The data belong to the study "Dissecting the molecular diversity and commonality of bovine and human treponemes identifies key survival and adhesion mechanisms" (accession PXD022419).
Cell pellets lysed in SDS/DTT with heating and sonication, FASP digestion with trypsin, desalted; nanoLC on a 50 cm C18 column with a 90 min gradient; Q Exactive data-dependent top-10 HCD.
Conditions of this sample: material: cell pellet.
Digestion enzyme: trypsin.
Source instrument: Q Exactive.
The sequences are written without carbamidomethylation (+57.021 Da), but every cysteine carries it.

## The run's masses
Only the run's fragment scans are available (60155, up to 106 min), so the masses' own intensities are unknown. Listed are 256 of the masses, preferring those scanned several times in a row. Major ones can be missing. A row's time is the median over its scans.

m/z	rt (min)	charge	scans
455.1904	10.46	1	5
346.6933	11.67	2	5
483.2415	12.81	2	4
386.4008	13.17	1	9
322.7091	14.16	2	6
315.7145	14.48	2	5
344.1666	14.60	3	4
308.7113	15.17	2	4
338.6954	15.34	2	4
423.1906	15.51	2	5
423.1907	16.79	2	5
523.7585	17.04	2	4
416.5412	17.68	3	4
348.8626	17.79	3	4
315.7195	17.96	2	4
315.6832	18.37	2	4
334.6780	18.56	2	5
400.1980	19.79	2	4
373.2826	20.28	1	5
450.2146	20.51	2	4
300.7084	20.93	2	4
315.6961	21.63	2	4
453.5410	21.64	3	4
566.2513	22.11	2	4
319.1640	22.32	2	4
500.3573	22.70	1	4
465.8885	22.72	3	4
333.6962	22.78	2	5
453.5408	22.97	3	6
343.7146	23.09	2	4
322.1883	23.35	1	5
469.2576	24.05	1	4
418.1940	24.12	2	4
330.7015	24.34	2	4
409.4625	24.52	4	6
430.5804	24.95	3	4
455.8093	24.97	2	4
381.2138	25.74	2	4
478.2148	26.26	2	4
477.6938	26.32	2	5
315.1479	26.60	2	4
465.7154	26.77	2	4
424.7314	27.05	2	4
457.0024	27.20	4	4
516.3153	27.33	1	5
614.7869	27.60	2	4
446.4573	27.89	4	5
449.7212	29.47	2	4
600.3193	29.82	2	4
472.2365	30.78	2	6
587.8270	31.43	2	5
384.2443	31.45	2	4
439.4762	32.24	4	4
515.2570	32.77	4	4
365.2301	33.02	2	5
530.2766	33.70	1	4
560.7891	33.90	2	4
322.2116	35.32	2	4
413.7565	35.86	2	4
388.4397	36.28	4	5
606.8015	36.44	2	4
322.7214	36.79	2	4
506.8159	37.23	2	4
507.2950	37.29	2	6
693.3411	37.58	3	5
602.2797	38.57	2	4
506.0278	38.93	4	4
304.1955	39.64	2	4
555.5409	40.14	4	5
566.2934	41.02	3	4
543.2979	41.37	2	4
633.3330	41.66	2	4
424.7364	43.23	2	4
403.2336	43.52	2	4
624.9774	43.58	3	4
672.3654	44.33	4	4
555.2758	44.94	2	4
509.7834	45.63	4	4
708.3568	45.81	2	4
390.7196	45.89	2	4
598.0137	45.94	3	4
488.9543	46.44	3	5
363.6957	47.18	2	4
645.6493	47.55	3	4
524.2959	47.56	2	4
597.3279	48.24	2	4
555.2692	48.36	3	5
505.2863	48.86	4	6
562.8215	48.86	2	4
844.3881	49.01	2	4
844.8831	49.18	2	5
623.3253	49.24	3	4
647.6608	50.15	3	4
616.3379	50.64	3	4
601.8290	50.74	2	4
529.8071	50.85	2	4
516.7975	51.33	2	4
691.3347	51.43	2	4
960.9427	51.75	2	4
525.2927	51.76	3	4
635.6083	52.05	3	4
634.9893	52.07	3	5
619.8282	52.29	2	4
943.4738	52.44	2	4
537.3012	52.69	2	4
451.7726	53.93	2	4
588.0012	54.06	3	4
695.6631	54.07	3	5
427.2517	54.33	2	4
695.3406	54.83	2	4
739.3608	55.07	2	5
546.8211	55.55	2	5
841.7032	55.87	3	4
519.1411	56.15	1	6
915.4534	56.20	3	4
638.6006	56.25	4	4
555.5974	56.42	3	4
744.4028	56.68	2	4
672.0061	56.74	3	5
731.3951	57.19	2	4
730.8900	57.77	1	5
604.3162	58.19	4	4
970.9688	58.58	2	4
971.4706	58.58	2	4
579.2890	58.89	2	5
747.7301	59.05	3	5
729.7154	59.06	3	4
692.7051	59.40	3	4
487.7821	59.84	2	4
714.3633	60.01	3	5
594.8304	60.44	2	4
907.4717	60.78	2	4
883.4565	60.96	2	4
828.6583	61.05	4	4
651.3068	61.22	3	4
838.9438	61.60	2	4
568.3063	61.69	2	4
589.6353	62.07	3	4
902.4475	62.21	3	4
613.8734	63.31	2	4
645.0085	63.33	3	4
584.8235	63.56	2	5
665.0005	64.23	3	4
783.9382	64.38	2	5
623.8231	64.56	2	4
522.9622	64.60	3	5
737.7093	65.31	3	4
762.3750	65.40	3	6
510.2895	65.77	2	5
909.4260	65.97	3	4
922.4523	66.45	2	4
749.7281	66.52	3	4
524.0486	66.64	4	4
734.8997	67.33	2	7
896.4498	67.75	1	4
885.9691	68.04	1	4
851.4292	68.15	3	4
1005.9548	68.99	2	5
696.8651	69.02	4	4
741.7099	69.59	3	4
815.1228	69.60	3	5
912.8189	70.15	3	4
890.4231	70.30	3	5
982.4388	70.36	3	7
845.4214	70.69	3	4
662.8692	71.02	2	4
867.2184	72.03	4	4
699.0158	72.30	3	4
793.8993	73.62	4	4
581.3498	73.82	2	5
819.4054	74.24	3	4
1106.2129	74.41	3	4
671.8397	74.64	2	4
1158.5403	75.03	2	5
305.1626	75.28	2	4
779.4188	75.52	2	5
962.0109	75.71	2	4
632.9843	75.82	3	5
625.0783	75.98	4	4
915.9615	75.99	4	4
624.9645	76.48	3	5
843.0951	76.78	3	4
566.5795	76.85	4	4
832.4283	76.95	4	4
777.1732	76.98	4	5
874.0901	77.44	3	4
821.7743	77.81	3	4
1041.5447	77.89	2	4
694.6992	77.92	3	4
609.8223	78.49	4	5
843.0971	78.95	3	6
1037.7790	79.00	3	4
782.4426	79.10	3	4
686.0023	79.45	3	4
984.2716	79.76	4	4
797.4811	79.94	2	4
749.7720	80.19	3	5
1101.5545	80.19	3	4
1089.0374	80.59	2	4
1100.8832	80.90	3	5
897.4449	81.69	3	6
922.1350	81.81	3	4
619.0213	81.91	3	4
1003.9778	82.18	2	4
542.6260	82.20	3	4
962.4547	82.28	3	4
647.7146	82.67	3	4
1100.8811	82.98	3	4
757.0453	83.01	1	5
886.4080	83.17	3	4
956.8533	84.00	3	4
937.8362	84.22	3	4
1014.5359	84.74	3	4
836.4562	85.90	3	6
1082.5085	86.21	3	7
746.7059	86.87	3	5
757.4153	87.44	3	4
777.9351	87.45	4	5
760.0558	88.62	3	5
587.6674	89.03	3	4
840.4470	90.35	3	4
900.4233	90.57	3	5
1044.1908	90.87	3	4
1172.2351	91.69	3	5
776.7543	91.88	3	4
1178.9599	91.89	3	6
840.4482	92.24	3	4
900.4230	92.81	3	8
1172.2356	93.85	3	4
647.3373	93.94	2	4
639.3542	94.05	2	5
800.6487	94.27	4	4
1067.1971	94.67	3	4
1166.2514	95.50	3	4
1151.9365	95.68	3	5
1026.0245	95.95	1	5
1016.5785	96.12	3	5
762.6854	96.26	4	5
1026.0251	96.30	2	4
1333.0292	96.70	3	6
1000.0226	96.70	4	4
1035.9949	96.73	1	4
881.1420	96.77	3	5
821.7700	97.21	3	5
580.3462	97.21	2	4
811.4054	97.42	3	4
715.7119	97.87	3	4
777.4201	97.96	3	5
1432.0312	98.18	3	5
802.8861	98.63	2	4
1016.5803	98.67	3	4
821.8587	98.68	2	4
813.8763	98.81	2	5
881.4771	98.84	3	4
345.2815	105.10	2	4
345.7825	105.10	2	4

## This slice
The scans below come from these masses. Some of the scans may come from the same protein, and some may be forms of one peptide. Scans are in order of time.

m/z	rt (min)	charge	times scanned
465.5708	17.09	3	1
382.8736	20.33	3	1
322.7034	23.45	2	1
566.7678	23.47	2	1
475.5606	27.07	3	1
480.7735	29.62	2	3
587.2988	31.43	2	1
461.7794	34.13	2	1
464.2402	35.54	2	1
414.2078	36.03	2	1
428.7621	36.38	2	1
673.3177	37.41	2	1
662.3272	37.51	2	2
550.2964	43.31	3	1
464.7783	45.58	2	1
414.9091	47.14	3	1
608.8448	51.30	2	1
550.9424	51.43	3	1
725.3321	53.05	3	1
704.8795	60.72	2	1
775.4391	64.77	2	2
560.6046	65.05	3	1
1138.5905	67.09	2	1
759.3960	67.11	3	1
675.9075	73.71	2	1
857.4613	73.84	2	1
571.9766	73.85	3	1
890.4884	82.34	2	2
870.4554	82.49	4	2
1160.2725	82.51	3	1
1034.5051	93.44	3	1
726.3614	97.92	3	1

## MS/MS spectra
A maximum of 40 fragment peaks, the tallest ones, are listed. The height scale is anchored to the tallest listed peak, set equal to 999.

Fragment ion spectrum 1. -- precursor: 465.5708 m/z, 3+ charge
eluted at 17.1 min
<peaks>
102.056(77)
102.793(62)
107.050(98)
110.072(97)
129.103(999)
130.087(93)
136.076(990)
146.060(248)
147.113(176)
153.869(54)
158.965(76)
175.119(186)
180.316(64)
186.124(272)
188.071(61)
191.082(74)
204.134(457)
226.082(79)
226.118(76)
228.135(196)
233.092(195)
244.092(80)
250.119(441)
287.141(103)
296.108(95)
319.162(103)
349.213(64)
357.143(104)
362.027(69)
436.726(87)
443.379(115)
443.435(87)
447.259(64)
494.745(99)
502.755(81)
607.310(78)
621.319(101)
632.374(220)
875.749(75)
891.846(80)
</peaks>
Annotation: 147.113 -> y1, 204.134 -> y2, 319.162 -> y3, 447.259 -> y4, 632.374 -> y6, 502.755 -> y9++, 129.103 -> y1-H2O, 130.087 -> y1-NH3, 186.124 -> y2-H2O, 436.726 -> y8-H2O++, 250.119 -> a2, 226.082 -> internal NE-H2O, 228.135 -> internal LN, 244.092 -> internal NE, 102.056 -> imm E, 136.076 -> imm Y
Peptide call: NYLNEEGKKDGK
ID confidence: very likely, 95%
Runners-up: n/a
Protein: type II site-specific deoxyribonuclease (FUT82_07565, A0AAE6IT91, Treponema phagedenis)

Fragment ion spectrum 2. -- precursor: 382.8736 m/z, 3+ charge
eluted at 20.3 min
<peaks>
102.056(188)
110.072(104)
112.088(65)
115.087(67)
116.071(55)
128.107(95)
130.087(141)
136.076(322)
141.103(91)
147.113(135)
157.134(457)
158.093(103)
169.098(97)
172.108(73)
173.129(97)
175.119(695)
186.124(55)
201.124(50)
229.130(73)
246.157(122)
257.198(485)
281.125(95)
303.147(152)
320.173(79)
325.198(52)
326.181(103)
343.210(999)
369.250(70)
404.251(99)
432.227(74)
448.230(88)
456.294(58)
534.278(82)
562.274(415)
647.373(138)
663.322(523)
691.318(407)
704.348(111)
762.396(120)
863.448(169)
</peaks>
Annotation: 175.119 -> y1, 246.157 -> y2, 343.210 -> y3, 172.108 -> y3++, 456.294 -> y4, 320.173 -> b2, 448.230 -> b3, 562.274 -> b4, 691.318 -> b5, 158.093 -> y1-NH3, 229.130 -> y2-NH3, 325.198 -> y3-H2O, 326.181 -> y3-NH3, 303.147 -> b2-NH3, 534.278 -> a4, 663.322 -> a5, 141.103 -> internal PA-CO, 169.098 -> internal PA, 102.056 -> imm E, 112.088 -> imm R-NH3, 136.076 -> imm Y
Peptide call: YRQNEIPAR
ID confidence: near certain, 99%
Runners-up: n/a
Protein: tRNA-specific 2-thiouridylase MnmA (mnmA, A0A0B7GUC3, Treponema phagedenis)

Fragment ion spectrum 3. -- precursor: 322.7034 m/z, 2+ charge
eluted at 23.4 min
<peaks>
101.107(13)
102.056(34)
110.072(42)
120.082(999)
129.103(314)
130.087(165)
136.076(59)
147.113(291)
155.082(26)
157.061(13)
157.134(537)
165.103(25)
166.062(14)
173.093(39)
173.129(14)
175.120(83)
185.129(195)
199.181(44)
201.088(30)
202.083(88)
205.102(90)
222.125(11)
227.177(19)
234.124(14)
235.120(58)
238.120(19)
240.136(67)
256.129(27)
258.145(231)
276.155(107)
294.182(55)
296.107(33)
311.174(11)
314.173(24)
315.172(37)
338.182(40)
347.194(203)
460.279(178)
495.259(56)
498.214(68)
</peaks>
Annotation: nothing assigned
Peptide call: no reliable match

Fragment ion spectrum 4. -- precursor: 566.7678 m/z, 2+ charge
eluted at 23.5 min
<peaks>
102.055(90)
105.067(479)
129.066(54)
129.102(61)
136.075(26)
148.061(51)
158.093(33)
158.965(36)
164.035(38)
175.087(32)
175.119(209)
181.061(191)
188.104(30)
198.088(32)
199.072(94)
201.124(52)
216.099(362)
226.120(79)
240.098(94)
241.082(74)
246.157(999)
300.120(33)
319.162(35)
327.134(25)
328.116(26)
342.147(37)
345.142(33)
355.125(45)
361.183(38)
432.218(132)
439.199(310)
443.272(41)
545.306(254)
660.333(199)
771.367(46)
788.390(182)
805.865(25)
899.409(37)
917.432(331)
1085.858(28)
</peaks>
Annotation: 175.119 -> y1, 246.157 -> y2, 361.183 -> y3, 432.218 -> y4, 545.306 -> y5, 660.333 -> y6, 788.390 -> y7, 917.432 -> y8, 216.099 -> b2, 345.142 -> b3, 158.093 -> y1-NH3, 771.367 -> y7-NH3, 198.088 -> b2-H2O, 199.072 -> b2-NH3, 327.134 -> b3-H2O, 328.116 -> b3-NH3, 188.104 -> a2, 102.055 -> imm E
Peptide call: SQEQDIADAR
ID confidence: near certain, 99%
Runners-up: n/a
Protein: tRNA-specific 2-thiouridylase MnmA (mnmA, A0A0B7GUC3, Treponema phagedenis)

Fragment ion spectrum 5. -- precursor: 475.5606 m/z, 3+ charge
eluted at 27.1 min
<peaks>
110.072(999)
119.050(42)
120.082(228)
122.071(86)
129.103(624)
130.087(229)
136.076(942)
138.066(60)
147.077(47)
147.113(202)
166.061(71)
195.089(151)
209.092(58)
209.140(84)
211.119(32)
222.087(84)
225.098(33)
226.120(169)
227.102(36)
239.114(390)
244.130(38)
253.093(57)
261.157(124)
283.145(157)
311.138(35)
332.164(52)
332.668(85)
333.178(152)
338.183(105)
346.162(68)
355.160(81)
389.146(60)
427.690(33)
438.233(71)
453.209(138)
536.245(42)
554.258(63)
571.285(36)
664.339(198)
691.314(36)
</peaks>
Annotation: 147.113 -> y1, 261.157 -> y2, 571.285 -> y4, 239.114 -> b2, 338.183 -> b3, 554.258 -> b5, 691.314 -> b6, 346.162 -> b6++, 427.690 -> b7++, 129.103 -> y1-H2O, 130.087 -> y1-NH3, 244.130 -> y2-NH3, 536.245 -> b5-H2O, 211.119 -> a2, 225.098 -> internal DH-CO, 253.093 -> internal DH, 283.145 -> internal YF-CO, 311.138 -> internal YF, 453.209 -> internal HVTD, 110.072 -> imm H, 120.082 -> imm F, 136.076 -> imm Y
Peptide call: THVTDHYFYNK
ID confidence: near certain, 99%
Runners-up: n/a
Protein: type II site-specific deoxyribonuclease (FUT82_07565, A0AAE6IT91, Treponema phagedenis)

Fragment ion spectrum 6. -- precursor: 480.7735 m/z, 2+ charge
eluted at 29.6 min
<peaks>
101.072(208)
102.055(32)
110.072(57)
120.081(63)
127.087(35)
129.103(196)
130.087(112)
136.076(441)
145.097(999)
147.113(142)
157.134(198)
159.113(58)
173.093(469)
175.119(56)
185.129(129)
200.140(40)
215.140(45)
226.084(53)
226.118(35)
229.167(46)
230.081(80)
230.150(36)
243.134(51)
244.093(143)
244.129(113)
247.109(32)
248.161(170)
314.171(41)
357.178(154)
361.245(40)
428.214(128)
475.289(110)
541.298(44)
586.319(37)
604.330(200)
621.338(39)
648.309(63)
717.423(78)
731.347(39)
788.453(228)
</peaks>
Annotation: 147.113 -> y1, 248.161 -> y2, 361.245 -> y3, 475.289 -> y4, 604.330 -> y5, 717.423 -> y6, 788.453 -> y7, 173.093 -> b2, 244.129 -> b3, 129.103 -> y1-H2O, 130.087 -> y1-NH3, 230.150 -> y2-H2O, 586.319 -> y5-H2O, 226.118 -> b3-H2O, 145.097 -> a2, 157.134 -> internal AI-CO, 185.129 -> internal AI, 215.140 -> internal IT, 226.084 -> internal EN-H2O, 243.134 -> internal IE, 244.093 -> internal EN, 314.171 -> internal AIE, 357.178 -> internal IEN, 428.214 -> internal AIEN, 102.055 -> imm E
Peptide call: TAAIENITK
ID confidence: near certain, 99%
Runners-up: n/a
Protein: Large ribosomal subunit protein uL10 (rplJ, A0A0B7GYU5, Treponema phagedenis)

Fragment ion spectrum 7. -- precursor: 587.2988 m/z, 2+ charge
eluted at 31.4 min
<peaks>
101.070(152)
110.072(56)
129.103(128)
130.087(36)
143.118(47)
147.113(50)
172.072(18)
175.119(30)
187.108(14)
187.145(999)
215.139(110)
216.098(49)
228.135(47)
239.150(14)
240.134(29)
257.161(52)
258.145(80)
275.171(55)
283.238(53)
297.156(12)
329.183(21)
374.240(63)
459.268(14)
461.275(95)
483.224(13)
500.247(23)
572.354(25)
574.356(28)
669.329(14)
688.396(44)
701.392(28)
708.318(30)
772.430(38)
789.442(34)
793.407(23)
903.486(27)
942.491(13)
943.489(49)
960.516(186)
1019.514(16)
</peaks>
Annotation: 175.119 -> y1, 459.268 -> y4, 572.354 -> y5, 701.392 -> y6, 772.430 -> y7
Peptide call: ANDTAEIINGR
ID confidence: very likely, 90%
Runners-up: n/a
Protein: Methyl-accepting chemotaxis protein (HMPREF9195_00703, A0AA87TFD2, Treponema medium)
Likely interfering peptide: TLGNTNLSVQK (2+), giving 147.113 -> y1, 215.139 -> b2, 275.171 -> y2, 374.240 -> y3, 461.275 -> y4, 574.356 -> y5, 688.396 -> y6, 789.442 -> y7, 903.486 -> y8, 960.516 -> y9

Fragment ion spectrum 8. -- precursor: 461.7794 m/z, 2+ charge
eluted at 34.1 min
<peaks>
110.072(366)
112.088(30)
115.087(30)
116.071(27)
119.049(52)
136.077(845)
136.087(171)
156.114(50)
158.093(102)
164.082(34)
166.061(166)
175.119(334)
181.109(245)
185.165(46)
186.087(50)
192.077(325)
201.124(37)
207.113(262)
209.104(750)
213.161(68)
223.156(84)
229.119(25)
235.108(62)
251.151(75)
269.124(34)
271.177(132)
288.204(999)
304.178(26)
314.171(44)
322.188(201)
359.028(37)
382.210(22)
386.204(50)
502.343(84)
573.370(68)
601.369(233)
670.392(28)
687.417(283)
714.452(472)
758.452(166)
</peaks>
Annotation: nothing assigned
Peptide call: not identified

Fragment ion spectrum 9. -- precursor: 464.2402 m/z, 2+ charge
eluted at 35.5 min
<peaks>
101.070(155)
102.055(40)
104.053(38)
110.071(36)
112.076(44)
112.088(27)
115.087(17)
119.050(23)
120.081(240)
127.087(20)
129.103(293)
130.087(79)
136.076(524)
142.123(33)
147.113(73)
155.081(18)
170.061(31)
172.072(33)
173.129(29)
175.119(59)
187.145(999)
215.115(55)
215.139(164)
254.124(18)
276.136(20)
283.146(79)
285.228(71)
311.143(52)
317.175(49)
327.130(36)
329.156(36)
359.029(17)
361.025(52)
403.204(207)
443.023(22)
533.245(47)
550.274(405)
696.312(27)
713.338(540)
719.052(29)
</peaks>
Annotation: 403.204 -> y4, 550.274 -> y5, 713.338 -> y6, 215.139 -> b2, 215.115 -> y2-NH3, 329.156 -> y3-NH3, 533.245 -> y5-NH3, 696.312 -> y6-NH3, 187.145 -> a2, 172.072 -> internal GN, 112.088 -> imm R-NH3, 120.081 -> imm F, 136.076 -> imm Y
Peptide call: TLYFGNRG
ID confidence: likely, 75%
Runners-up: n/a
Protein: type II site-specific deoxyribonuclease (FUT82_07565, A0AAE6IT91, Treponema phagedenis), if the peptide is right

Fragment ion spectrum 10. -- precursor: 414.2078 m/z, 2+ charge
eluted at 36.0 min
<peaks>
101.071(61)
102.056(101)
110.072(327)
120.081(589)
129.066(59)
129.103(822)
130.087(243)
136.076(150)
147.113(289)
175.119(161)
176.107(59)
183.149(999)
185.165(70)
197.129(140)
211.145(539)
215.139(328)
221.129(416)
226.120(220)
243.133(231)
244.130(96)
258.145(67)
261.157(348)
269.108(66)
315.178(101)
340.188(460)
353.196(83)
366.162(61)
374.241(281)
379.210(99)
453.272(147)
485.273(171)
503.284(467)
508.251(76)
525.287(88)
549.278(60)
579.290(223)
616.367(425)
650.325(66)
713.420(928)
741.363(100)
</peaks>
Annotation: 175.119 -> y1, 379.210 -> y3, 508.251 -> y4, 579.290 -> y5, 221.129 -> a2, 102.056 -> imm E, 120.081 -> imm F
Peptide call: TFAEGFR
ID confidence: near certain, 98%
Runners-up: n/a
Protein: type II site-specific deoxyribonuclease (FUT82_07565, A0AAE6IT91, Treponema phagedenis)

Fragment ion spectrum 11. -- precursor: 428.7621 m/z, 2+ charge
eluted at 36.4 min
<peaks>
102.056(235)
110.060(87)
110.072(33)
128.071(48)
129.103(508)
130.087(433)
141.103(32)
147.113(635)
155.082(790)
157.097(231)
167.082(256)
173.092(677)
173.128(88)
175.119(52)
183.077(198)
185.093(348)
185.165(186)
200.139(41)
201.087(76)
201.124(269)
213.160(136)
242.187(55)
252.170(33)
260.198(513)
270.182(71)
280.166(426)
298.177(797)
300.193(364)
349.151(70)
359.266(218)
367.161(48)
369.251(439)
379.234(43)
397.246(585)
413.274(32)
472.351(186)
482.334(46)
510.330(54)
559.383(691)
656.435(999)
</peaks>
Annotation: 147.113 -> y1, 260.198 -> y2, 359.266 -> y3, 472.351 -> y4, 559.383 -> y5, 656.435 -> y6, 201.087 -> b2, 129.103 -> y1-H2O, 130.087 -> y1-NH3, 242.187 -> y2-H2O, 183.077 -> b2-H2O, 367.161 -> b4-H2O, 102.056 -> a1, 173.092 -> a2, 157.097 -> internal PS-CO, 167.082 -> internal PS-H2O, 173.128 -> internal SL-CO, 185.093 -> internal PS, 185.165 -> internal LV-CO, 201.124 -> internal SL, 213.160 -> internal LV, 280.166 -> internal PSL-H2O, 298.177 -> internal PSL, 300.193 -> internal SLV, 397.246 -> internal PSLV, 413.274 -> internal SLVI, 510.330 -> internal PSLVI
Peptide call: EAPSLVIK
ID confidence: near certain, 99%
Runners-up: n/a
Protein: Large ribosomal subunit protein uL10 (rplJ, A0A0B7GYU5, Treponema phagedenis)

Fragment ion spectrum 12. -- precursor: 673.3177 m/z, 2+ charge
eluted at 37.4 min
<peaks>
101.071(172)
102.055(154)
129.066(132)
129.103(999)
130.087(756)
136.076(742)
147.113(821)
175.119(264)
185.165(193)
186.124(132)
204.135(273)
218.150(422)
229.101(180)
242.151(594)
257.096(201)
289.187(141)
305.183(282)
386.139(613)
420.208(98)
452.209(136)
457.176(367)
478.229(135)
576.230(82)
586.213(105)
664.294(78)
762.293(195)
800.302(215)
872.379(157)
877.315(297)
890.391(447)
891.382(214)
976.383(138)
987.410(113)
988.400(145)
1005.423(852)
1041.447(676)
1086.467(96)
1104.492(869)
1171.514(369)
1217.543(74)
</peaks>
Annotation: 147.113 -> y1, 218.150 -> y2, 305.183 -> y3, 420.208 -> y4, 890.391 -> y8, 1005.423 -> y9, 1104.492 -> y10, 129.066 -> b2, 242.151 -> b3, 664.294 -> b7, 1041.447 -> b10, 129.103 -> y1-H2O, 130.087 -> y1-NH3, 872.379 -> y8-H2O, 987.410 -> y9-H2O, 988.400 -> y9-NH3, 1086.467 -> y10-H2O, 101.071 -> a2, 136.076 -> imm Y
Peptide call: GAIVDGEVYDSAK + a sodium ion in place of a proton (+21.982 Da) (site open)
ID confidence: very likely, 90%
Runners-up: n/a
Protein: Large ribosomal subunit protein uL10 (rplJ, A0A0B7GYU5, Treponema phagedenis)

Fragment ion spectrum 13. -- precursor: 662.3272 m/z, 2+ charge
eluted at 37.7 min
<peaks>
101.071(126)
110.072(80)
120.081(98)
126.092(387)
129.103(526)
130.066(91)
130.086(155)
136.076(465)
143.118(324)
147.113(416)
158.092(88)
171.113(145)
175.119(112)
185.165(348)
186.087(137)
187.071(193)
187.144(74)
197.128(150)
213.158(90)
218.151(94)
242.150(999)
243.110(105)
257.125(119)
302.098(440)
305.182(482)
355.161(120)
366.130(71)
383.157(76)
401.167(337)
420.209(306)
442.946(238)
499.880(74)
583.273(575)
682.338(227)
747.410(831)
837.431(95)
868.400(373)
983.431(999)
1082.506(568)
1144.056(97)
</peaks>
Compared with scan 12, this peptide measures about 21.98 Da lighter. The peaks in common include that scan's b3, y1, y2, y3 and y4. Moved by the same mass: scan 12's y8 to 868.400, y9 to 983.431, y10 to 1082.506.
Annotation: 147.113 -> y1, 218.151 -> y2, 305.182 -> y3, 420.209 -> y4, 583.273 -> y5, 682.338 -> y6, 868.400 -> y8, 983.431 -> y9, 1082.506 -> y10, 242.150 -> b3, 129.103 -> y1-H2O, 130.086 -> y1-NH3, 101.071 -> a2, 185.165 -> internal IV-CO, 187.071 -> internal GE, 213.158 -> internal IV, 302.098 -> internal DGE, 366.130 -> internal YDS, 401.167 -> internal VDGE, 136.076 -> imm Y
Peptide call: GAIVDGEVYDSAK
ID confidence: near certain, 99%
Runners-up: n/a
Protein: Large ribosomal subunit protein uL10 (rplJ, A0A0B7GYU5, Treponema phagedenis)

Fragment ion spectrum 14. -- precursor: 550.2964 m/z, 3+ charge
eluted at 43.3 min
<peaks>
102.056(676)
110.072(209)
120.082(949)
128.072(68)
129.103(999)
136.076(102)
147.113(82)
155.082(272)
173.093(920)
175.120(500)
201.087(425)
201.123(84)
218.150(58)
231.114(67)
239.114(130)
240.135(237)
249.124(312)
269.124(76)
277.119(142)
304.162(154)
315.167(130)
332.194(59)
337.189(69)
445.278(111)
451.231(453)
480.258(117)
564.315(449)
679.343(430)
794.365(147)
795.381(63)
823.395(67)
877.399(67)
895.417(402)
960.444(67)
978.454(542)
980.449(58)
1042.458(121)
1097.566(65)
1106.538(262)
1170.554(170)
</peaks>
Annotation: 147.113 -> y1, 218.150 -> y2, 332.194 -> y3, 445.278 -> y4, 239.114 -> b2, 480.258 -> b4, 823.395 -> b7, 129.103 -> y1-H2O, 201.123 -> y2-NH3, 315.167 -> y3-NH3, 110.072 -> imm H
Peptide call: HTLQIDDPNGIINAK
ID confidence: very likely, 90%
Runners-up: n/a
Protein: type II site-specific deoxyribonuclease (FUT82_07565, A0AAE6IT91, Treponema phagedenis)

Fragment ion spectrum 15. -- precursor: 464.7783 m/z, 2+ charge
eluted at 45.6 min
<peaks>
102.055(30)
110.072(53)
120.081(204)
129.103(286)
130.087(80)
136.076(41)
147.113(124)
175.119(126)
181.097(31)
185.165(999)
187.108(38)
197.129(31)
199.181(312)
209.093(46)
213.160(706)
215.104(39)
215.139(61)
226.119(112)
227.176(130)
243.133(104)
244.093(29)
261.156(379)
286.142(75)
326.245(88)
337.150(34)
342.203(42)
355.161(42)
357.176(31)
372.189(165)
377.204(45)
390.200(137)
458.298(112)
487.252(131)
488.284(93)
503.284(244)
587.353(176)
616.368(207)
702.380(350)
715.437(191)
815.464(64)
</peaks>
Annotation: 175.119 -> y1, 488.284 -> y4, 587.353 -> y5, 702.380 -> y6, 815.464 -> y7, 227.176 -> b2, 342.203 -> b3, 199.181 -> a2, 286.142 -> internal DVA, 102.055 -> imm E
Peptide call: LLDVALER
ID confidence: near certain, 99%
Runners-up: n/a
Protein: tRNA-specific 2-thiouridylase MnmA (mnmA, A0A0B7GUC3, Treponema phagedenis)
Likely interfering peptide: VLVLLENK (2+), giving 147.113 -> y1, 213.160 -> b2, 261.156 -> y2, 390.200 -> y3, 503.284 -> y4, 616.368 -> y5, 715.437 -> y6

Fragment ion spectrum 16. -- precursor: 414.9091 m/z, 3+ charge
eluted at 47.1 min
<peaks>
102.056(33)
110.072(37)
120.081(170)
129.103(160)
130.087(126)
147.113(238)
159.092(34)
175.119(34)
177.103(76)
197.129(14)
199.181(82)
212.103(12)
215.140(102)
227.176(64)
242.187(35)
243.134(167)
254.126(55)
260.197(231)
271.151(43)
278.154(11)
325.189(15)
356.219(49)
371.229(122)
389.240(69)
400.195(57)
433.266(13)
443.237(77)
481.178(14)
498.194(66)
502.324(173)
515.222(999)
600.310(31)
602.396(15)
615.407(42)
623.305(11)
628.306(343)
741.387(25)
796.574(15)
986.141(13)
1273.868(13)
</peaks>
Annotation: 147.113 -> y1, 260.197 -> y2, 389.240 -> y3, 502.324 -> y4, 615.407 -> y5, 271.151 -> b2, 400.195 -> b3, 515.222 -> b4, 628.306 -> b5, 741.387 -> b6, 129.103 -> y1-H2O, 130.087 -> y1-NH3, 242.187 -> y2-H2O, 371.229 -> y3-H2O, 254.126 -> b2-NH3, 498.194 -> b4-NH3, 600.310 -> a5, 199.181 -> internal LL-CO, 215.140 -> internal LE-CO, 227.176 -> internal LL, 243.134 -> internal LE, 356.219 -> internal LLE, 102.056 -> imm E
Peptide call: NREDLLLELK
ID confidence: near certain, 99%
Runners-up: n/a
Protein: Transporter, major facilitator family protein (TPHV1_70039, A0A0B7H2I4, Treponema phagedenis)

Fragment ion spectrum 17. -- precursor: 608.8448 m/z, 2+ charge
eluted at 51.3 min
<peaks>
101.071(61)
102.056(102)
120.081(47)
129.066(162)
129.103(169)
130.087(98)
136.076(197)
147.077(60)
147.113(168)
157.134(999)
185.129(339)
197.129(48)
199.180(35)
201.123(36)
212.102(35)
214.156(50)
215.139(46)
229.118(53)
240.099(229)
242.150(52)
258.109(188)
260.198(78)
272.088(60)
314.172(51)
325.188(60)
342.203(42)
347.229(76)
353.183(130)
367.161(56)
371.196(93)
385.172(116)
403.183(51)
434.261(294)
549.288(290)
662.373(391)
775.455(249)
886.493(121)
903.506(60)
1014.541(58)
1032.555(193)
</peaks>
Annotation: 147.113 -> y1, 260.198 -> y2, 347.229 -> y3, 434.261 -> y4, 549.288 -> y5, 662.373 -> y6, 775.455 -> y7, 1032.555 -> y9, 185.129 -> b2, 314.172 -> b3, 129.103 -> y1-H2O, 130.087 -> y1-NH3, 886.493 -> y8-NH3, 1014.541 -> y9-H2O, 157.134 -> a2, 201.123 -> internal SI, 214.156 -> internal QI-CO, 229.118 -> internal ID, 240.099 -> internal EQ-H2O, 242.150 -> internal QI, 258.109 -> internal EQ, 342.203 -> internal IID, 353.183 -> internal IEQ-H2O, 371.196 -> internal IEQ, 403.183 -> internal IDSS, 101.071 -> imm Q, 102.056 -> imm E
Peptide call: AIEQIIDSSIK
ID confidence: near certain, 99%
Runners-up: n/a
Protein: type II site-specific deoxyribonuclease (FUT82_07565, A0AAE6IT91, Treponema phagedenis)

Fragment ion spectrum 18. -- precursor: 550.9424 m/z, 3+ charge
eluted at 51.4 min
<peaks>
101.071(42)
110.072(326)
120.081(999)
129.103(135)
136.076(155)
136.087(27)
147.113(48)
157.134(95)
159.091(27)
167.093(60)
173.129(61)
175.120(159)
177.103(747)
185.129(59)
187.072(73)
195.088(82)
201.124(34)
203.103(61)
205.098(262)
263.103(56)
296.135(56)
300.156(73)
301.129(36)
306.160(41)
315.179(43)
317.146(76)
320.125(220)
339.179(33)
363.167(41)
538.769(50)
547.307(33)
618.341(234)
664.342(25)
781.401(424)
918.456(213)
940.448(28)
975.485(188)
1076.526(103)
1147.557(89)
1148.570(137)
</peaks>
Annotation: 175.120 -> y1, 306.160 -> y2, 547.307 -> y4, 618.341 -> y5, 781.401 -> y6, 918.456 -> y7, 975.485 -> y8, 1076.526 -> y9, 538.769 -> y9++, 1147.557 -> y10, 205.098 -> b2, 320.125 -> b3, 177.103 -> a2, 157.134 -> internal AI-CO, 167.093 -> internal GH-CO, 185.129 -> internal AI, 187.072 -> internal DA, 195.088 -> internal GH, 263.103 -> internal FD, 296.135 -> internal TGH, 300.156 -> internal DAI, 301.129 -> internal HY, 363.167 -> internal YAQ, 101.071 -> imm Q, 110.072 -> imm H, 120.081 -> imm F, 136.076 -> imm Y
Peptide call: GFDAIATGHYAQIMR
ID confidence: near certain, 99%
Runners-up: n/a
Protein: tRNA-specific 2-thiouridylase MnmA (mnmA, A0A0B7GUC3, Treponema phagedenis)

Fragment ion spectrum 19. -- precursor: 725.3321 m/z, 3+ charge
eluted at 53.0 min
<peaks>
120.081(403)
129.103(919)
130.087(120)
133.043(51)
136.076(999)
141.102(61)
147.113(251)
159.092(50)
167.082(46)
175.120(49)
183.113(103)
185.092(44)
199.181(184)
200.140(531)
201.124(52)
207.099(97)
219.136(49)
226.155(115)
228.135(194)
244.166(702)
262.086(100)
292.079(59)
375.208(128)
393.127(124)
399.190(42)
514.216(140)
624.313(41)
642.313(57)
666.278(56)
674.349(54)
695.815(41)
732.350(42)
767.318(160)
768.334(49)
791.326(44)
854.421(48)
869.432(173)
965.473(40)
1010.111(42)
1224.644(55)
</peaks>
Annotation: 147.113 -> y1, 244.166 -> y2, 375.208 -> y3, 666.278 -> y5, 767.318 -> y6, 228.135 -> b2, 869.432 -> b8, 129.103 -> y1-H2O, 130.087 -> y1-NH3, 226.155 -> y2-H2O, 695.815 -> b12-NH3++, 200.140 -> a2, 167.082 -> internal PS-H2O, 185.092 -> internal PS, 262.086 -> internal TC, 292.079 -> internal CM, 393.127 -> internal TCM, 399.190 -> internal PSVD, 514.216 -> internal PSVDD, 120.081 -> imm F, 133.043 -> imm C(cam), 136.076 -> imm Y
Peptide call: NIKPSVDDYNNFTCMMPK
ID confidence: very likely, 90%
Runners-up: n/a
Protein: type II site-specific deoxyribonuclease (FUT82_07565, A0AAE6IT91, Treponema phagedenis)

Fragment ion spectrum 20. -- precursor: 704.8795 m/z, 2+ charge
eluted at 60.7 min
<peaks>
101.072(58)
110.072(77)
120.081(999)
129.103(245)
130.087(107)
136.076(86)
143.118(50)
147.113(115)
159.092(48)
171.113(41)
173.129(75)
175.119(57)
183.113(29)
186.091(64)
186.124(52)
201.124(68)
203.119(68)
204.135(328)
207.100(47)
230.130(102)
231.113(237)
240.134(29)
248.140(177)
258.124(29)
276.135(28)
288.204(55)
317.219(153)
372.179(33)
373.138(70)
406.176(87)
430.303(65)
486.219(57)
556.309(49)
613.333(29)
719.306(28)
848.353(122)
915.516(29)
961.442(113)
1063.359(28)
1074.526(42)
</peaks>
Annotation: 147.113 -> y1, 204.135 -> y2, 317.219 -> y3, 430.303 -> y4, 915.516 -> y8, 276.135 -> b2, 129.103 -> y1-H2O, 130.087 -> y1-NH3, 186.124 -> y2-H2O, 258.124 -> b2-H2O, 406.176 -> b3-NH3, 848.353 -> b7-H2O, 961.442 -> b8-H2O, 1074.526 -> b9-H2O, 101.072 -> a1, 248.140 -> a2, 143.118 -> internal IG-CO, 171.113 -> internal IG, 372.179 -> internal EEL, 373.138 -> internal NEE, 486.219 -> internal NEEL, 120.081 -> imm F
Peptide call: QFFANEELLIGK
ID confidence: near certain, 99%
Runners-up: n/a
Protein: type II site-specific deoxyribonuclease (FUT82_07565, A0AAE6IT91, Treponema phagedenis)

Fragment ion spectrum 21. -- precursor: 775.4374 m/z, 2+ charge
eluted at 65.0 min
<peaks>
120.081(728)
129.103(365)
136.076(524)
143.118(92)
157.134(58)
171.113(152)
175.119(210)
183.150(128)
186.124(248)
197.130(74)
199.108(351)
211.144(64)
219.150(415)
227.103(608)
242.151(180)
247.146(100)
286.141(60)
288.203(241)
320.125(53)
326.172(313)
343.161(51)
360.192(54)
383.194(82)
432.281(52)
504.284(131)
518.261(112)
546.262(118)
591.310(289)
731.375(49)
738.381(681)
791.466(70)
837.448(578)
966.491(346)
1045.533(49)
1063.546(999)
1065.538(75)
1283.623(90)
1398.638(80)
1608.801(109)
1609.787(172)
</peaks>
Annotation: 432.281 -> y4, 791.466 -> y7, 171.113 -> b2, 242.151 -> b3, 129.103 -> y1-H2O, 143.118 -> a2, 120.081 -> imm F, 136.076 -> imm Y
Peptide call: GLALAFGEPVYVVSK
ID confidence: very likely, 90%
Runners-up: n/a
Protein: tRNA-specific 2-thiouridylase MnmA (mnmA, A0A0B7GUC3, Treponema phagedenis)
Likely interfering peptide: VFDGLGKPIDGYPEVFSSELR (3+), giving 175.119 -> y1, 247.146 -> b2, 288.203 -> y2, 591.310 -> y5, 738.381 -> y6, 837.448 -> y7, 966.491 -> y8, 1063.546 -> y9, 1283.623 -> y11, 1608.801 -> y14

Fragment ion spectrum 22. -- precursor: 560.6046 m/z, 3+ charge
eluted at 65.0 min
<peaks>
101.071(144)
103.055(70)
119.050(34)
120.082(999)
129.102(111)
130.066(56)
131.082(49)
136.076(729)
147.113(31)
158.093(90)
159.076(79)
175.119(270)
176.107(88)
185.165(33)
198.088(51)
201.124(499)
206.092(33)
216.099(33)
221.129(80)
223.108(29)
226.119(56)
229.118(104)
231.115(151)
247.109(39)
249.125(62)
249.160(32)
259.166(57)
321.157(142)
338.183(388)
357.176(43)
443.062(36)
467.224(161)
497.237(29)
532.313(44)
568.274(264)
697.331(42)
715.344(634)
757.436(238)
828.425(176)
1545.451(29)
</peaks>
Annotation: 175.119 -> y1, 338.183 -> y2, 467.224 -> y3, 568.274 -> y4, 715.344 -> y5, 828.425 -> y6, 229.118 -> b2, 357.176 -> b3, 158.093 -> y1-NH3, 321.157 -> y2-NH3, 697.331 -> y5-H2O, 497.237 -> b5-H2O, 201.124 -> a2, 131.082 -> internal SA-CO, 159.076 -> internal SA, 198.088 -> internal QS-H2O, 216.099 -> internal QS, 221.129 -> internal FT-CO, 231.115 -> internal FT-H2O, 249.125 -> internal FT, 101.071 -> imm Q, 120.082 -> imm F, 136.076 -> imm Y
Peptide call: DLQSASSYIFTEYR
ID confidence: near certain, 99%
Runners-up: n/a
Protein: Large ribosomal subunit protein uL10 (rplJ, A0A0B7GYU5, Treponema phagedenis)

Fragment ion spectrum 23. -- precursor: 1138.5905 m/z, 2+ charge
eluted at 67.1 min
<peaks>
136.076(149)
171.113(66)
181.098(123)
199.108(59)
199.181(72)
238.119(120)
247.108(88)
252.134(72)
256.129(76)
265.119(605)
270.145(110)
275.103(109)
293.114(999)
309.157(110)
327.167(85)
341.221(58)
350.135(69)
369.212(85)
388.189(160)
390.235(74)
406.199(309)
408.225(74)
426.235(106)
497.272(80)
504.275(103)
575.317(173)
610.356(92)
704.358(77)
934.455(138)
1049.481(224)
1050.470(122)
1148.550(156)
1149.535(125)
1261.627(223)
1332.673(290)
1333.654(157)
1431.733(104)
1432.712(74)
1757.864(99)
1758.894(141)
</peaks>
Annotation: 390.235 -> y4, 504.275 -> y5, 575.317 -> y6, 704.358 -> y7, 934.455 -> y9, 1049.481 -> y10, 1148.550 -> y11, 1261.627 -> y12, 1332.673 -> y13, 1431.733 -> y14, 293.114 -> b2, 406.199 -> b3, 275.103 -> b2-H2O, 388.189 -> b3-H2O, 265.119 -> a2, 171.113 -> internal IG, 181.098 -> internal PT-H2O, 199.108 -> internal PT, 238.119 -> internal GPT-H2O, 252.134 -> internal PTA-H2O, 256.129 -> internal GPT, 270.145 -> internal PTA, 327.167 -> internal GPTA, 369.212 -> internal IGPT, 136.076 -> imm Y
Peptide call: EYLIGPTAVALVDTEEANTAAK
ID confidence: near certain, 99%
Runners-up: n/a
Protein: Large ribosomal subunit protein uL10 (rplJ, A0A0B7GYU5, Treponema phagedenis)

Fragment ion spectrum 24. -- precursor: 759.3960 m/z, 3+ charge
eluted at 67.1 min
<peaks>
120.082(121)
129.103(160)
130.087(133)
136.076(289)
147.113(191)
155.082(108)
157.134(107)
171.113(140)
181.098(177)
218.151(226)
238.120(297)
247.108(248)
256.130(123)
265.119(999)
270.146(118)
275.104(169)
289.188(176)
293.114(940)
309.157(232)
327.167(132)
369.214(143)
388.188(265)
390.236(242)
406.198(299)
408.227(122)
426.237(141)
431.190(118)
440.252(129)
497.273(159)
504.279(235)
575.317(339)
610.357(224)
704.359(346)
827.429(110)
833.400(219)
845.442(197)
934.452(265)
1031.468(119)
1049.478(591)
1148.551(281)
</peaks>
Same neutral mass as scan 23, at another charge and at about the same time. The peaks in common include scan 23's b3, y4, y5, y6, y7, y9, y10 and y11.
Annotation: 147.113 -> y1, 218.151 -> y2, 289.188 -> y3, 390.236 -> y4, 504.279 -> y5, 575.317 -> y6, 704.359 -> y7, 833.400 -> y8, 934.452 -> y9, 1049.478 -> y10, 1148.551 -> y11, 293.114 -> b2, 406.198 -> b3, 845.442 -> b8, 129.103 -> y1-H2O, 130.087 -> y1-NH3, 1031.468 -> y10-H2O, 275.104 -> b2-H2O, 388.188 -> b3-H2O, 827.429 -> b8-H2O, 265.119 -> a2, 155.082 -> internal GP, 171.113 -> internal IG, 238.120 -> internal GPT-H2O, 256.130 -> internal GPT, 270.146 -> internal PTA, 327.167 -> internal GPTA, 369.214 -> internal IGPT, 440.252 -> internal PTAVA, 136.076 -> imm Y
Peptide call: EYLIGPTAVALVDTEEANTAAK
ID confidence: near certain, 99%
Runners-up: n/a
Protein: Large ribosomal subunit protein uL10 (rplJ, A0A0B7GYU5, Treponema phagedenis)

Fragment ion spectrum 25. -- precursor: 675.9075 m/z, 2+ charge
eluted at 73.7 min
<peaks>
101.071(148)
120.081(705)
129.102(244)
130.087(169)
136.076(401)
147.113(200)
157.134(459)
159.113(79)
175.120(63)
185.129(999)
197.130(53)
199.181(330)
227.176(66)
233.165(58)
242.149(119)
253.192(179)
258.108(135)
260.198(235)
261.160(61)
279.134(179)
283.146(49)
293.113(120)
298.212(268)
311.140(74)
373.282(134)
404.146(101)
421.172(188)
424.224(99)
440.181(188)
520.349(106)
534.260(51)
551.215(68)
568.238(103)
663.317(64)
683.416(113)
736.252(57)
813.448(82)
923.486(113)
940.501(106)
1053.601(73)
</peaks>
Annotation: 147.113 -> y1, 260.198 -> y2, 373.282 -> y3, 520.349 -> y4, 683.416 -> y5, 1053.601 -> y8, 185.129 -> b2, 298.212 -> b3, 129.102 -> y1-H2O, 130.087 -> y1-NH3, 923.486 -> y7-NH3, 813.448 -> b7-H2O, 157.134 -> a2, 199.181 -> internal LL-CO, 227.176 -> internal LL, 233.165 -> internal FI-CO, 242.149 -> internal LQ, 258.108 -> internal QE, 261.160 -> internal FI, 283.146 -> internal YF-CO, 293.113 -> internal EY, 311.140 -> internal YF, 421.172 -> internal QEY, 424.224 -> internal YFI, 440.181 -> internal EYF, 534.260 -> internal LQEY, 568.238 -> internal QEYF, 101.071 -> imm Q, 120.081 -> imm F, 136.076 -> imm Y
Peptide call: LALLQEYFILK
ID confidence: near certain, 99%
Runners-up: n/a
Protein: type II site-specific deoxyribonuclease (FUT82_07565, A0AAE6IT91, Treponema phagedenis)

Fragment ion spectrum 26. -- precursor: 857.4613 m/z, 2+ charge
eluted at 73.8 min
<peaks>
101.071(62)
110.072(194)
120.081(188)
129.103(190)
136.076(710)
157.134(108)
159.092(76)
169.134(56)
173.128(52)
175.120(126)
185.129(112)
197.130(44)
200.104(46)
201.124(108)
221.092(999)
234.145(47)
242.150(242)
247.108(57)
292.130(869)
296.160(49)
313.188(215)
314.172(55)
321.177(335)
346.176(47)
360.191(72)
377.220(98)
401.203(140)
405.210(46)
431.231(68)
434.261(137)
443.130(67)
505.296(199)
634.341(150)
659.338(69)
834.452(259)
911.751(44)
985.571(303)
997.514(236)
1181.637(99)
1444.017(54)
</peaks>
Annotation: 234.145 -> y2, 321.177 -> y3, 434.261 -> y4, 505.296 -> y5, 634.341 -> y6, 834.452 -> y8, 997.514 -> y9, 1181.637 -> y11, 221.092 -> b2, 292.130 -> b3, 405.210 -> b4, 129.103 -> y1-H2O, 377.220 -> a4, 157.134 -> internal AL-CO, 173.128 -> internal SI-CO, 185.129 -> internal AL, 200.104 -> internal QA, 201.124 -> internal SI, 242.150 -> internal LQ, 296.160 -> internal IEA-H2O, 313.188 -> internal ALQ, 314.172 -> internal IEA, 401.203 -> internal SIEA, 101.071 -> imm Q, 136.076 -> imm Y
Peptide call: YGALQALYSIEALSSK
ID confidence: near certain, 99%
Runners-up: n/a
Protein: Transporter, major facilitator family protein (TPHV1_70039, A0A0B7H2I4, Treponema phagedenis)

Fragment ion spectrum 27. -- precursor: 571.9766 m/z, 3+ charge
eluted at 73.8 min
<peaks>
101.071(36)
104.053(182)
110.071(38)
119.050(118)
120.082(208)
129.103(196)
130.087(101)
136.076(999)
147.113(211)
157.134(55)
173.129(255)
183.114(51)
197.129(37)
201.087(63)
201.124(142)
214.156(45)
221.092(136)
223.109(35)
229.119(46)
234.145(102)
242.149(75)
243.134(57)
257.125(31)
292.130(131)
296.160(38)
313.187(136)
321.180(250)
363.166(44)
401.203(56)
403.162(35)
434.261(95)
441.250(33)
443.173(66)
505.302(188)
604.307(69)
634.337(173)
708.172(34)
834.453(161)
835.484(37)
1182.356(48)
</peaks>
The same neutral mass as scan 26, at another charge and at about the same time. Recurring here: scan 26's b2, b3, y2, y3, y4, y5, y6 and y8.
Annotation: 147.113 -> y1, 234.145 -> y2, 321.180 -> y3, 434.261 -> y4, 505.302 -> y5, 634.337 -> y6, 834.453 -> y8, 221.092 -> b2, 292.130 -> b3, 604.307 -> b6, 129.103 -> y1-H2O, 130.087 -> y1-NH3, 173.129 -> internal SI-CO, 183.114 -> internal SI-H2O, 201.087 -> internal EA, 201.124 -> internal SI, 214.156 -> internal LQ-CO, 242.149 -> internal LQ, 243.134 -> internal IE, 313.187 -> internal ALQ, 401.203 -> internal SIEA, 101.071 -> imm Q, 136.076 -> imm Y
Peptide call: YGALQALYSIEALSSK
ID confidence: near certain, 99%
Runners-up: n/a
Protein: Transporter, major facilitator family protein (TPHV1_70039, A0A0B7H2I4, Treponema phagedenis)

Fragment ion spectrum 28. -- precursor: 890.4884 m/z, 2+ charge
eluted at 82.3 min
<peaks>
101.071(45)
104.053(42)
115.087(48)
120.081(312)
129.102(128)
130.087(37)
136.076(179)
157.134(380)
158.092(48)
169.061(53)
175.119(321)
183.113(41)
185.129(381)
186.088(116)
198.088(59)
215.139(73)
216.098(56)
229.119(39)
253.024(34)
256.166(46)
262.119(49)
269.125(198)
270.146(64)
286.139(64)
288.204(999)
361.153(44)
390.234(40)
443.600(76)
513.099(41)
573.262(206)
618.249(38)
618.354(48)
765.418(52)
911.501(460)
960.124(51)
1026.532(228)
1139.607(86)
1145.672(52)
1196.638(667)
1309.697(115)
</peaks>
Annotation: 175.119 -> y1, 288.204 -> y2, 911.501 -> y7, 1026.532 -> y8, 1139.607 -> y9, 1196.638 -> y10, 185.129 -> b2, 256.166 -> b3, 158.092 -> y1-NH3, 157.134 -> a2, 186.088 -> internal AN, 198.088 -> internal NT-H2O, 215.139 -> internal TL, 216.098 -> internal NT, 229.119 -> internal ID, 286.139 -> internal GID, 120.081 -> imm F
Peptide call: AIANTLGIDFFTLDLR
ID confidence: near certain, 99%
Runners-up: n/a
Protein: tRNA-specific 2-thiouridylase MnmA (mnmA, A0A0B7GUC3, Treponema phagedenis)

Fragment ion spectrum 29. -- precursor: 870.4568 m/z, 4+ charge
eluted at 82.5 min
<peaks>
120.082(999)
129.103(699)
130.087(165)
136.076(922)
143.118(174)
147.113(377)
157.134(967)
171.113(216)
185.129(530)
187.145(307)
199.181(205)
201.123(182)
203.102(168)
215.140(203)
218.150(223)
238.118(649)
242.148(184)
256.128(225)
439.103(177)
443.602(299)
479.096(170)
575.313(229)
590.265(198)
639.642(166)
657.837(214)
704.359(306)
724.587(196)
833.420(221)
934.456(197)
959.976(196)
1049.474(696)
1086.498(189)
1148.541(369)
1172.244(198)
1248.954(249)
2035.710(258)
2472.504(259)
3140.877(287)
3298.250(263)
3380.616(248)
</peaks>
Relative to scan 23, this peptide measures about 1202.63 Da heavier. Recurring here: scan 23's y6, y7, y9, y10 and y11.
Annotation: 147.113 -> y1, 218.150 -> y2, 575.313 -> y6, 704.359 -> y7, 934.456 -> y9, 1049.474 -> y10, 1148.541 -> y11, 185.129 -> b2, 129.103 -> y1-H2O, 130.087 -> y1-NH3, 201.123 -> y2-NH3, 657.837 -> b12-H2O++, 157.134 -> a2, 143.118 -> internal IG-CO, 171.113 -> internal IG, 238.118 -> internal GPT-H2O, 242.148 -> internal AVA, 256.128 -> internal GPT, 120.082 -> imm F, 136.076 -> imm Y
Peptide call: IAFDSIEIDAKEYLIGPTAVALVDTEEANTAAK
ID confidence: very likely, 90%
Runners-up: n/a
Protein: Large ribosomal subunit protein uL10 (rplJ, A0A0B7GYU5, Treponema phagedenis)

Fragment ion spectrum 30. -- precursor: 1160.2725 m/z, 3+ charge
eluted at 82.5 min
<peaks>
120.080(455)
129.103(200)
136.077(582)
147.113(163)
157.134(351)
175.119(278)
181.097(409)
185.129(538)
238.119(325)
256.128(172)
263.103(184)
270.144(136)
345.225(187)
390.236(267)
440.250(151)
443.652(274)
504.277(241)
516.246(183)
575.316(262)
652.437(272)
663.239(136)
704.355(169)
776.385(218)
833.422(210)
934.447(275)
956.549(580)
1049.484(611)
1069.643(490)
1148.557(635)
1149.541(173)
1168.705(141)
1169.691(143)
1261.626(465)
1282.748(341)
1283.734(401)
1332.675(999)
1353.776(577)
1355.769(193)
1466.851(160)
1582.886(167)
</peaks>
The same neutral mass as scan 29, in a different charge state and at about the same time. Shared peaks include that scan's b2, y1, y6, y7, y9, y10 and y11.
Annotation: 147.113 -> y1, 390.236 -> y4, 504.277 -> y5, 575.316 -> y6, 704.355 -> y7, 934.447 -> y9, 1049.484 -> y10, 1148.557 -> y11, 1261.626 -> y12, 185.129 -> b2, 776.385 -> b7, 1332.675 -> b12, 129.103 -> y1-H2O, 516.246 -> b5-H2O, 157.134 -> a2, 238.119 -> internal GPT-H2O, 256.128 -> internal GPT, 263.103 -> internal FD, 270.144 -> internal PTA, 440.250 -> internal PTAVA, 120.080 -> imm F, 136.077 -> imm Y
Peptide call: IAFDSIEIDAKEYLIGPTAVALVDTEEANTAAK
ID confidence: very likely, 90%
Runners-up: n/a
Protein: Large ribosomal subunit protein uL10 (rplJ, A0A0B7GYU5, Treponema phagedenis)
Likely interfering peptide: ITSGYSGADLANVINEAALLAVR (2+), giving 175.119 -> y1, 345.225 -> y3, 956.549 -> y9, 1069.643 -> y10, 1168.705 -> y11, 1282.748 -> y12

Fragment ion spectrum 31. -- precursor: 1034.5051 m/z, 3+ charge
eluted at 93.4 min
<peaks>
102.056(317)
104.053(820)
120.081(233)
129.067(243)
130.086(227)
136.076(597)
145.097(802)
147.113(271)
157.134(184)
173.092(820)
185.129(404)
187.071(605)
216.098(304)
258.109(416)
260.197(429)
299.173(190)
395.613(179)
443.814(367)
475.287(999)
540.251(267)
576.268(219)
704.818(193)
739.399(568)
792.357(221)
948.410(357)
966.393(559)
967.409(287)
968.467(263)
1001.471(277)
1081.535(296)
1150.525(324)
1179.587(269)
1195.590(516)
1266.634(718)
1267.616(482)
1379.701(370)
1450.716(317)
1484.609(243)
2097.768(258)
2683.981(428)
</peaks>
Annotation: 147.113 -> y1, 260.197 -> y2, 475.287 -> y4, 739.399 -> y6, 968.467 -> y8, 1195.590 -> y10, 1266.634 -> y11, 173.092 -> b2, 1150.525 -> b11, 130.086 -> y1-NH3, 145.097 -> a2, 129.067 -> internal AG, 157.134 -> internal AL-CO, 185.129 -> internal AL, 187.071 -> internal GE, 216.098 -> internal SQ, 258.109 -> internal AGE, 299.173 -> internal LAN, 102.056 -> imm E, 104.053 -> imm M, 136.076 -> imm Y
Peptide call: TALDSEDYALAGEAMLALANLNDTYSQIK
ID confidence: very likely, 90%
Runners-up: n/a
Protein: Transporter, major facilitator family protein (TPHV1_70039, A0A0B7H2I4, Treponema phagedenis)

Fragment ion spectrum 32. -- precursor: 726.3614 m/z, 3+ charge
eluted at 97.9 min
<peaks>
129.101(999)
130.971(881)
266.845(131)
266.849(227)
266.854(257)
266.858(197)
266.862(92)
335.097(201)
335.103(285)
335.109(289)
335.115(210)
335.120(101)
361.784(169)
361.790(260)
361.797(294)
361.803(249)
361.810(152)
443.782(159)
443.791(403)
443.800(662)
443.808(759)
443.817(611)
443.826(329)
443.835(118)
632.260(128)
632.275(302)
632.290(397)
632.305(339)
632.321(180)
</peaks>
Annotation: nothing assigned
Peptide call: unknown

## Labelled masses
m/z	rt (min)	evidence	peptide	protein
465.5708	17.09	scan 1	NYLNEEGKKDGK	type II site-specific deoxyribonuclease (A0AAE6IT91)
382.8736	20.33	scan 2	YRQNEIPAR	mnmA
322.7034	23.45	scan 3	unlabelled	-
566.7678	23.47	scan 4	SQEQDIADAR	mnmA
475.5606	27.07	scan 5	THVTDHYFYNK	type II site-specific deoxyribonuclease (A0AAE6IT91)
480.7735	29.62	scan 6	TAAIENITK	rplJ
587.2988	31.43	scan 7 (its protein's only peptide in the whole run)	ANDTAEIINGR	Methyl-accepting chemotaxis protein (A0AA87TFD2) (rests on one peptide)
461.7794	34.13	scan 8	unlabelled	-
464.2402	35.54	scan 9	TLYFGNRG (uncertain)	type II site-specific deoxyribonuclease (A0AAE6IT91), if the peptide is right
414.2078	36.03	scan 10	TFAEGFR	type II site-specific deoxyribonuclease (A0AAE6IT91)
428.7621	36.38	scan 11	EAPSLVIK	rplJ
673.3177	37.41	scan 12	GAIVDGEVYDSAK, carrying a sodium ion in place of a proton (+21.982 Da) at an undetermined site	rplJ
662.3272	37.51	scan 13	GAIVDGEVYDSAK	rplJ
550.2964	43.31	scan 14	HTLQIDDPNGIINAK	type II site-specific deoxyribonuclease (A0AAE6IT91)
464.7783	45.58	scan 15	LLDVALER	mnmA
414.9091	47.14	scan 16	NREDLLLELK	Transporter, major facilitator family protein (A0A0B7H2I4)
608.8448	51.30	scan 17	AIEQIIDSSIK	type II site-specific deoxyribonuclease (A0AAE6IT91)
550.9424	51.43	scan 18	GFDAIATGHYAQIMR	mnmA
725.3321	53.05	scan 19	NIKPSVDDYNNFTCMMPK	type II site-specific deoxyribonuclease (A0AAE6IT91)
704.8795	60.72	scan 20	QFFANEELLIGK	type II site-specific deoxyribonuclease (A0AAE6IT91)
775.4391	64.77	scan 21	GLALAFGEPVYVVSK	mnmA
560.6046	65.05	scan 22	DLQSASSYIFTEYR	rplJ
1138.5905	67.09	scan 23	EYLIGPTAVALVDTEEANTAAK	rplJ
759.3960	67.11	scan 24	EYLIGPTAVALVDTEEANTAAK	rplJ
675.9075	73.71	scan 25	LALLQEYFILK	type II site-specific deoxyribonuclease (A0AAE6IT91)
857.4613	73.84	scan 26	YGALQALYSIEALSSK	Transporter, major facilitator family protein (A0A0B7H2I4)
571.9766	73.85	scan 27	YGALQALYSIEALSSK	Transporter, major facilitator family protein (A0A0B7H2I4)
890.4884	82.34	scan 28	AIANTLGIDFFTLDLR	mnmA
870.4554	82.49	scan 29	IAFDSIEIDAKEYLIGPTAVALVDTEEANTAAK	rplJ
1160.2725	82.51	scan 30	IAFDSIEIDAKEYLIGPTAVALVDTEEANTAAK	rplJ
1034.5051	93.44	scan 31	TALDSEDYALAGEAMLALANLNDTYSQIK	Transporter, major facilitator family protein (A0A0B7H2I4)
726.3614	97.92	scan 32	unlabelled	-

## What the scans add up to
- Scans 1, 5, 10, 14, 17, 19, 20 and 25: 8 peptides of type II site-specific deoxyribonuclease (FUT82_07565, A0AAE6IT91, Treponema phagedenis). These scans cover residues 24-41, 44-58, 129-146, 154-164, 190-212 and 237-248 of its 291 residues. Scan 9 may belong here too.
- Scans 2, 4, 15, 18, 21 and 28: 6 peptides of tRNA-specific 2-thiouridylase MnmA (mnmA, A0A0B7GUC3, Treponema phagedenis). These scans cover residues 44-69, 105-127, 242-256 and 301-309 of its 359 residues.
- Scans 6, 11, 12, 13, 22, 23, 24, 29 and 30: 6 peptides of Large ribosomal subunit protein uL10 (rplJ, A0A0B7GYU5, Treponema phagedenis). These scans cover residues 13-35, 66-98 and 106-126 of its 209 residues.
- Scans 16, 26, 27 and 31: 3 peptides of Transporter, major facilitator family protein (TPHV1_70039, A0A0B7H2I4, Treponema phagedenis). These scans cover residues 514-539 and 567-595 of its 766 residues.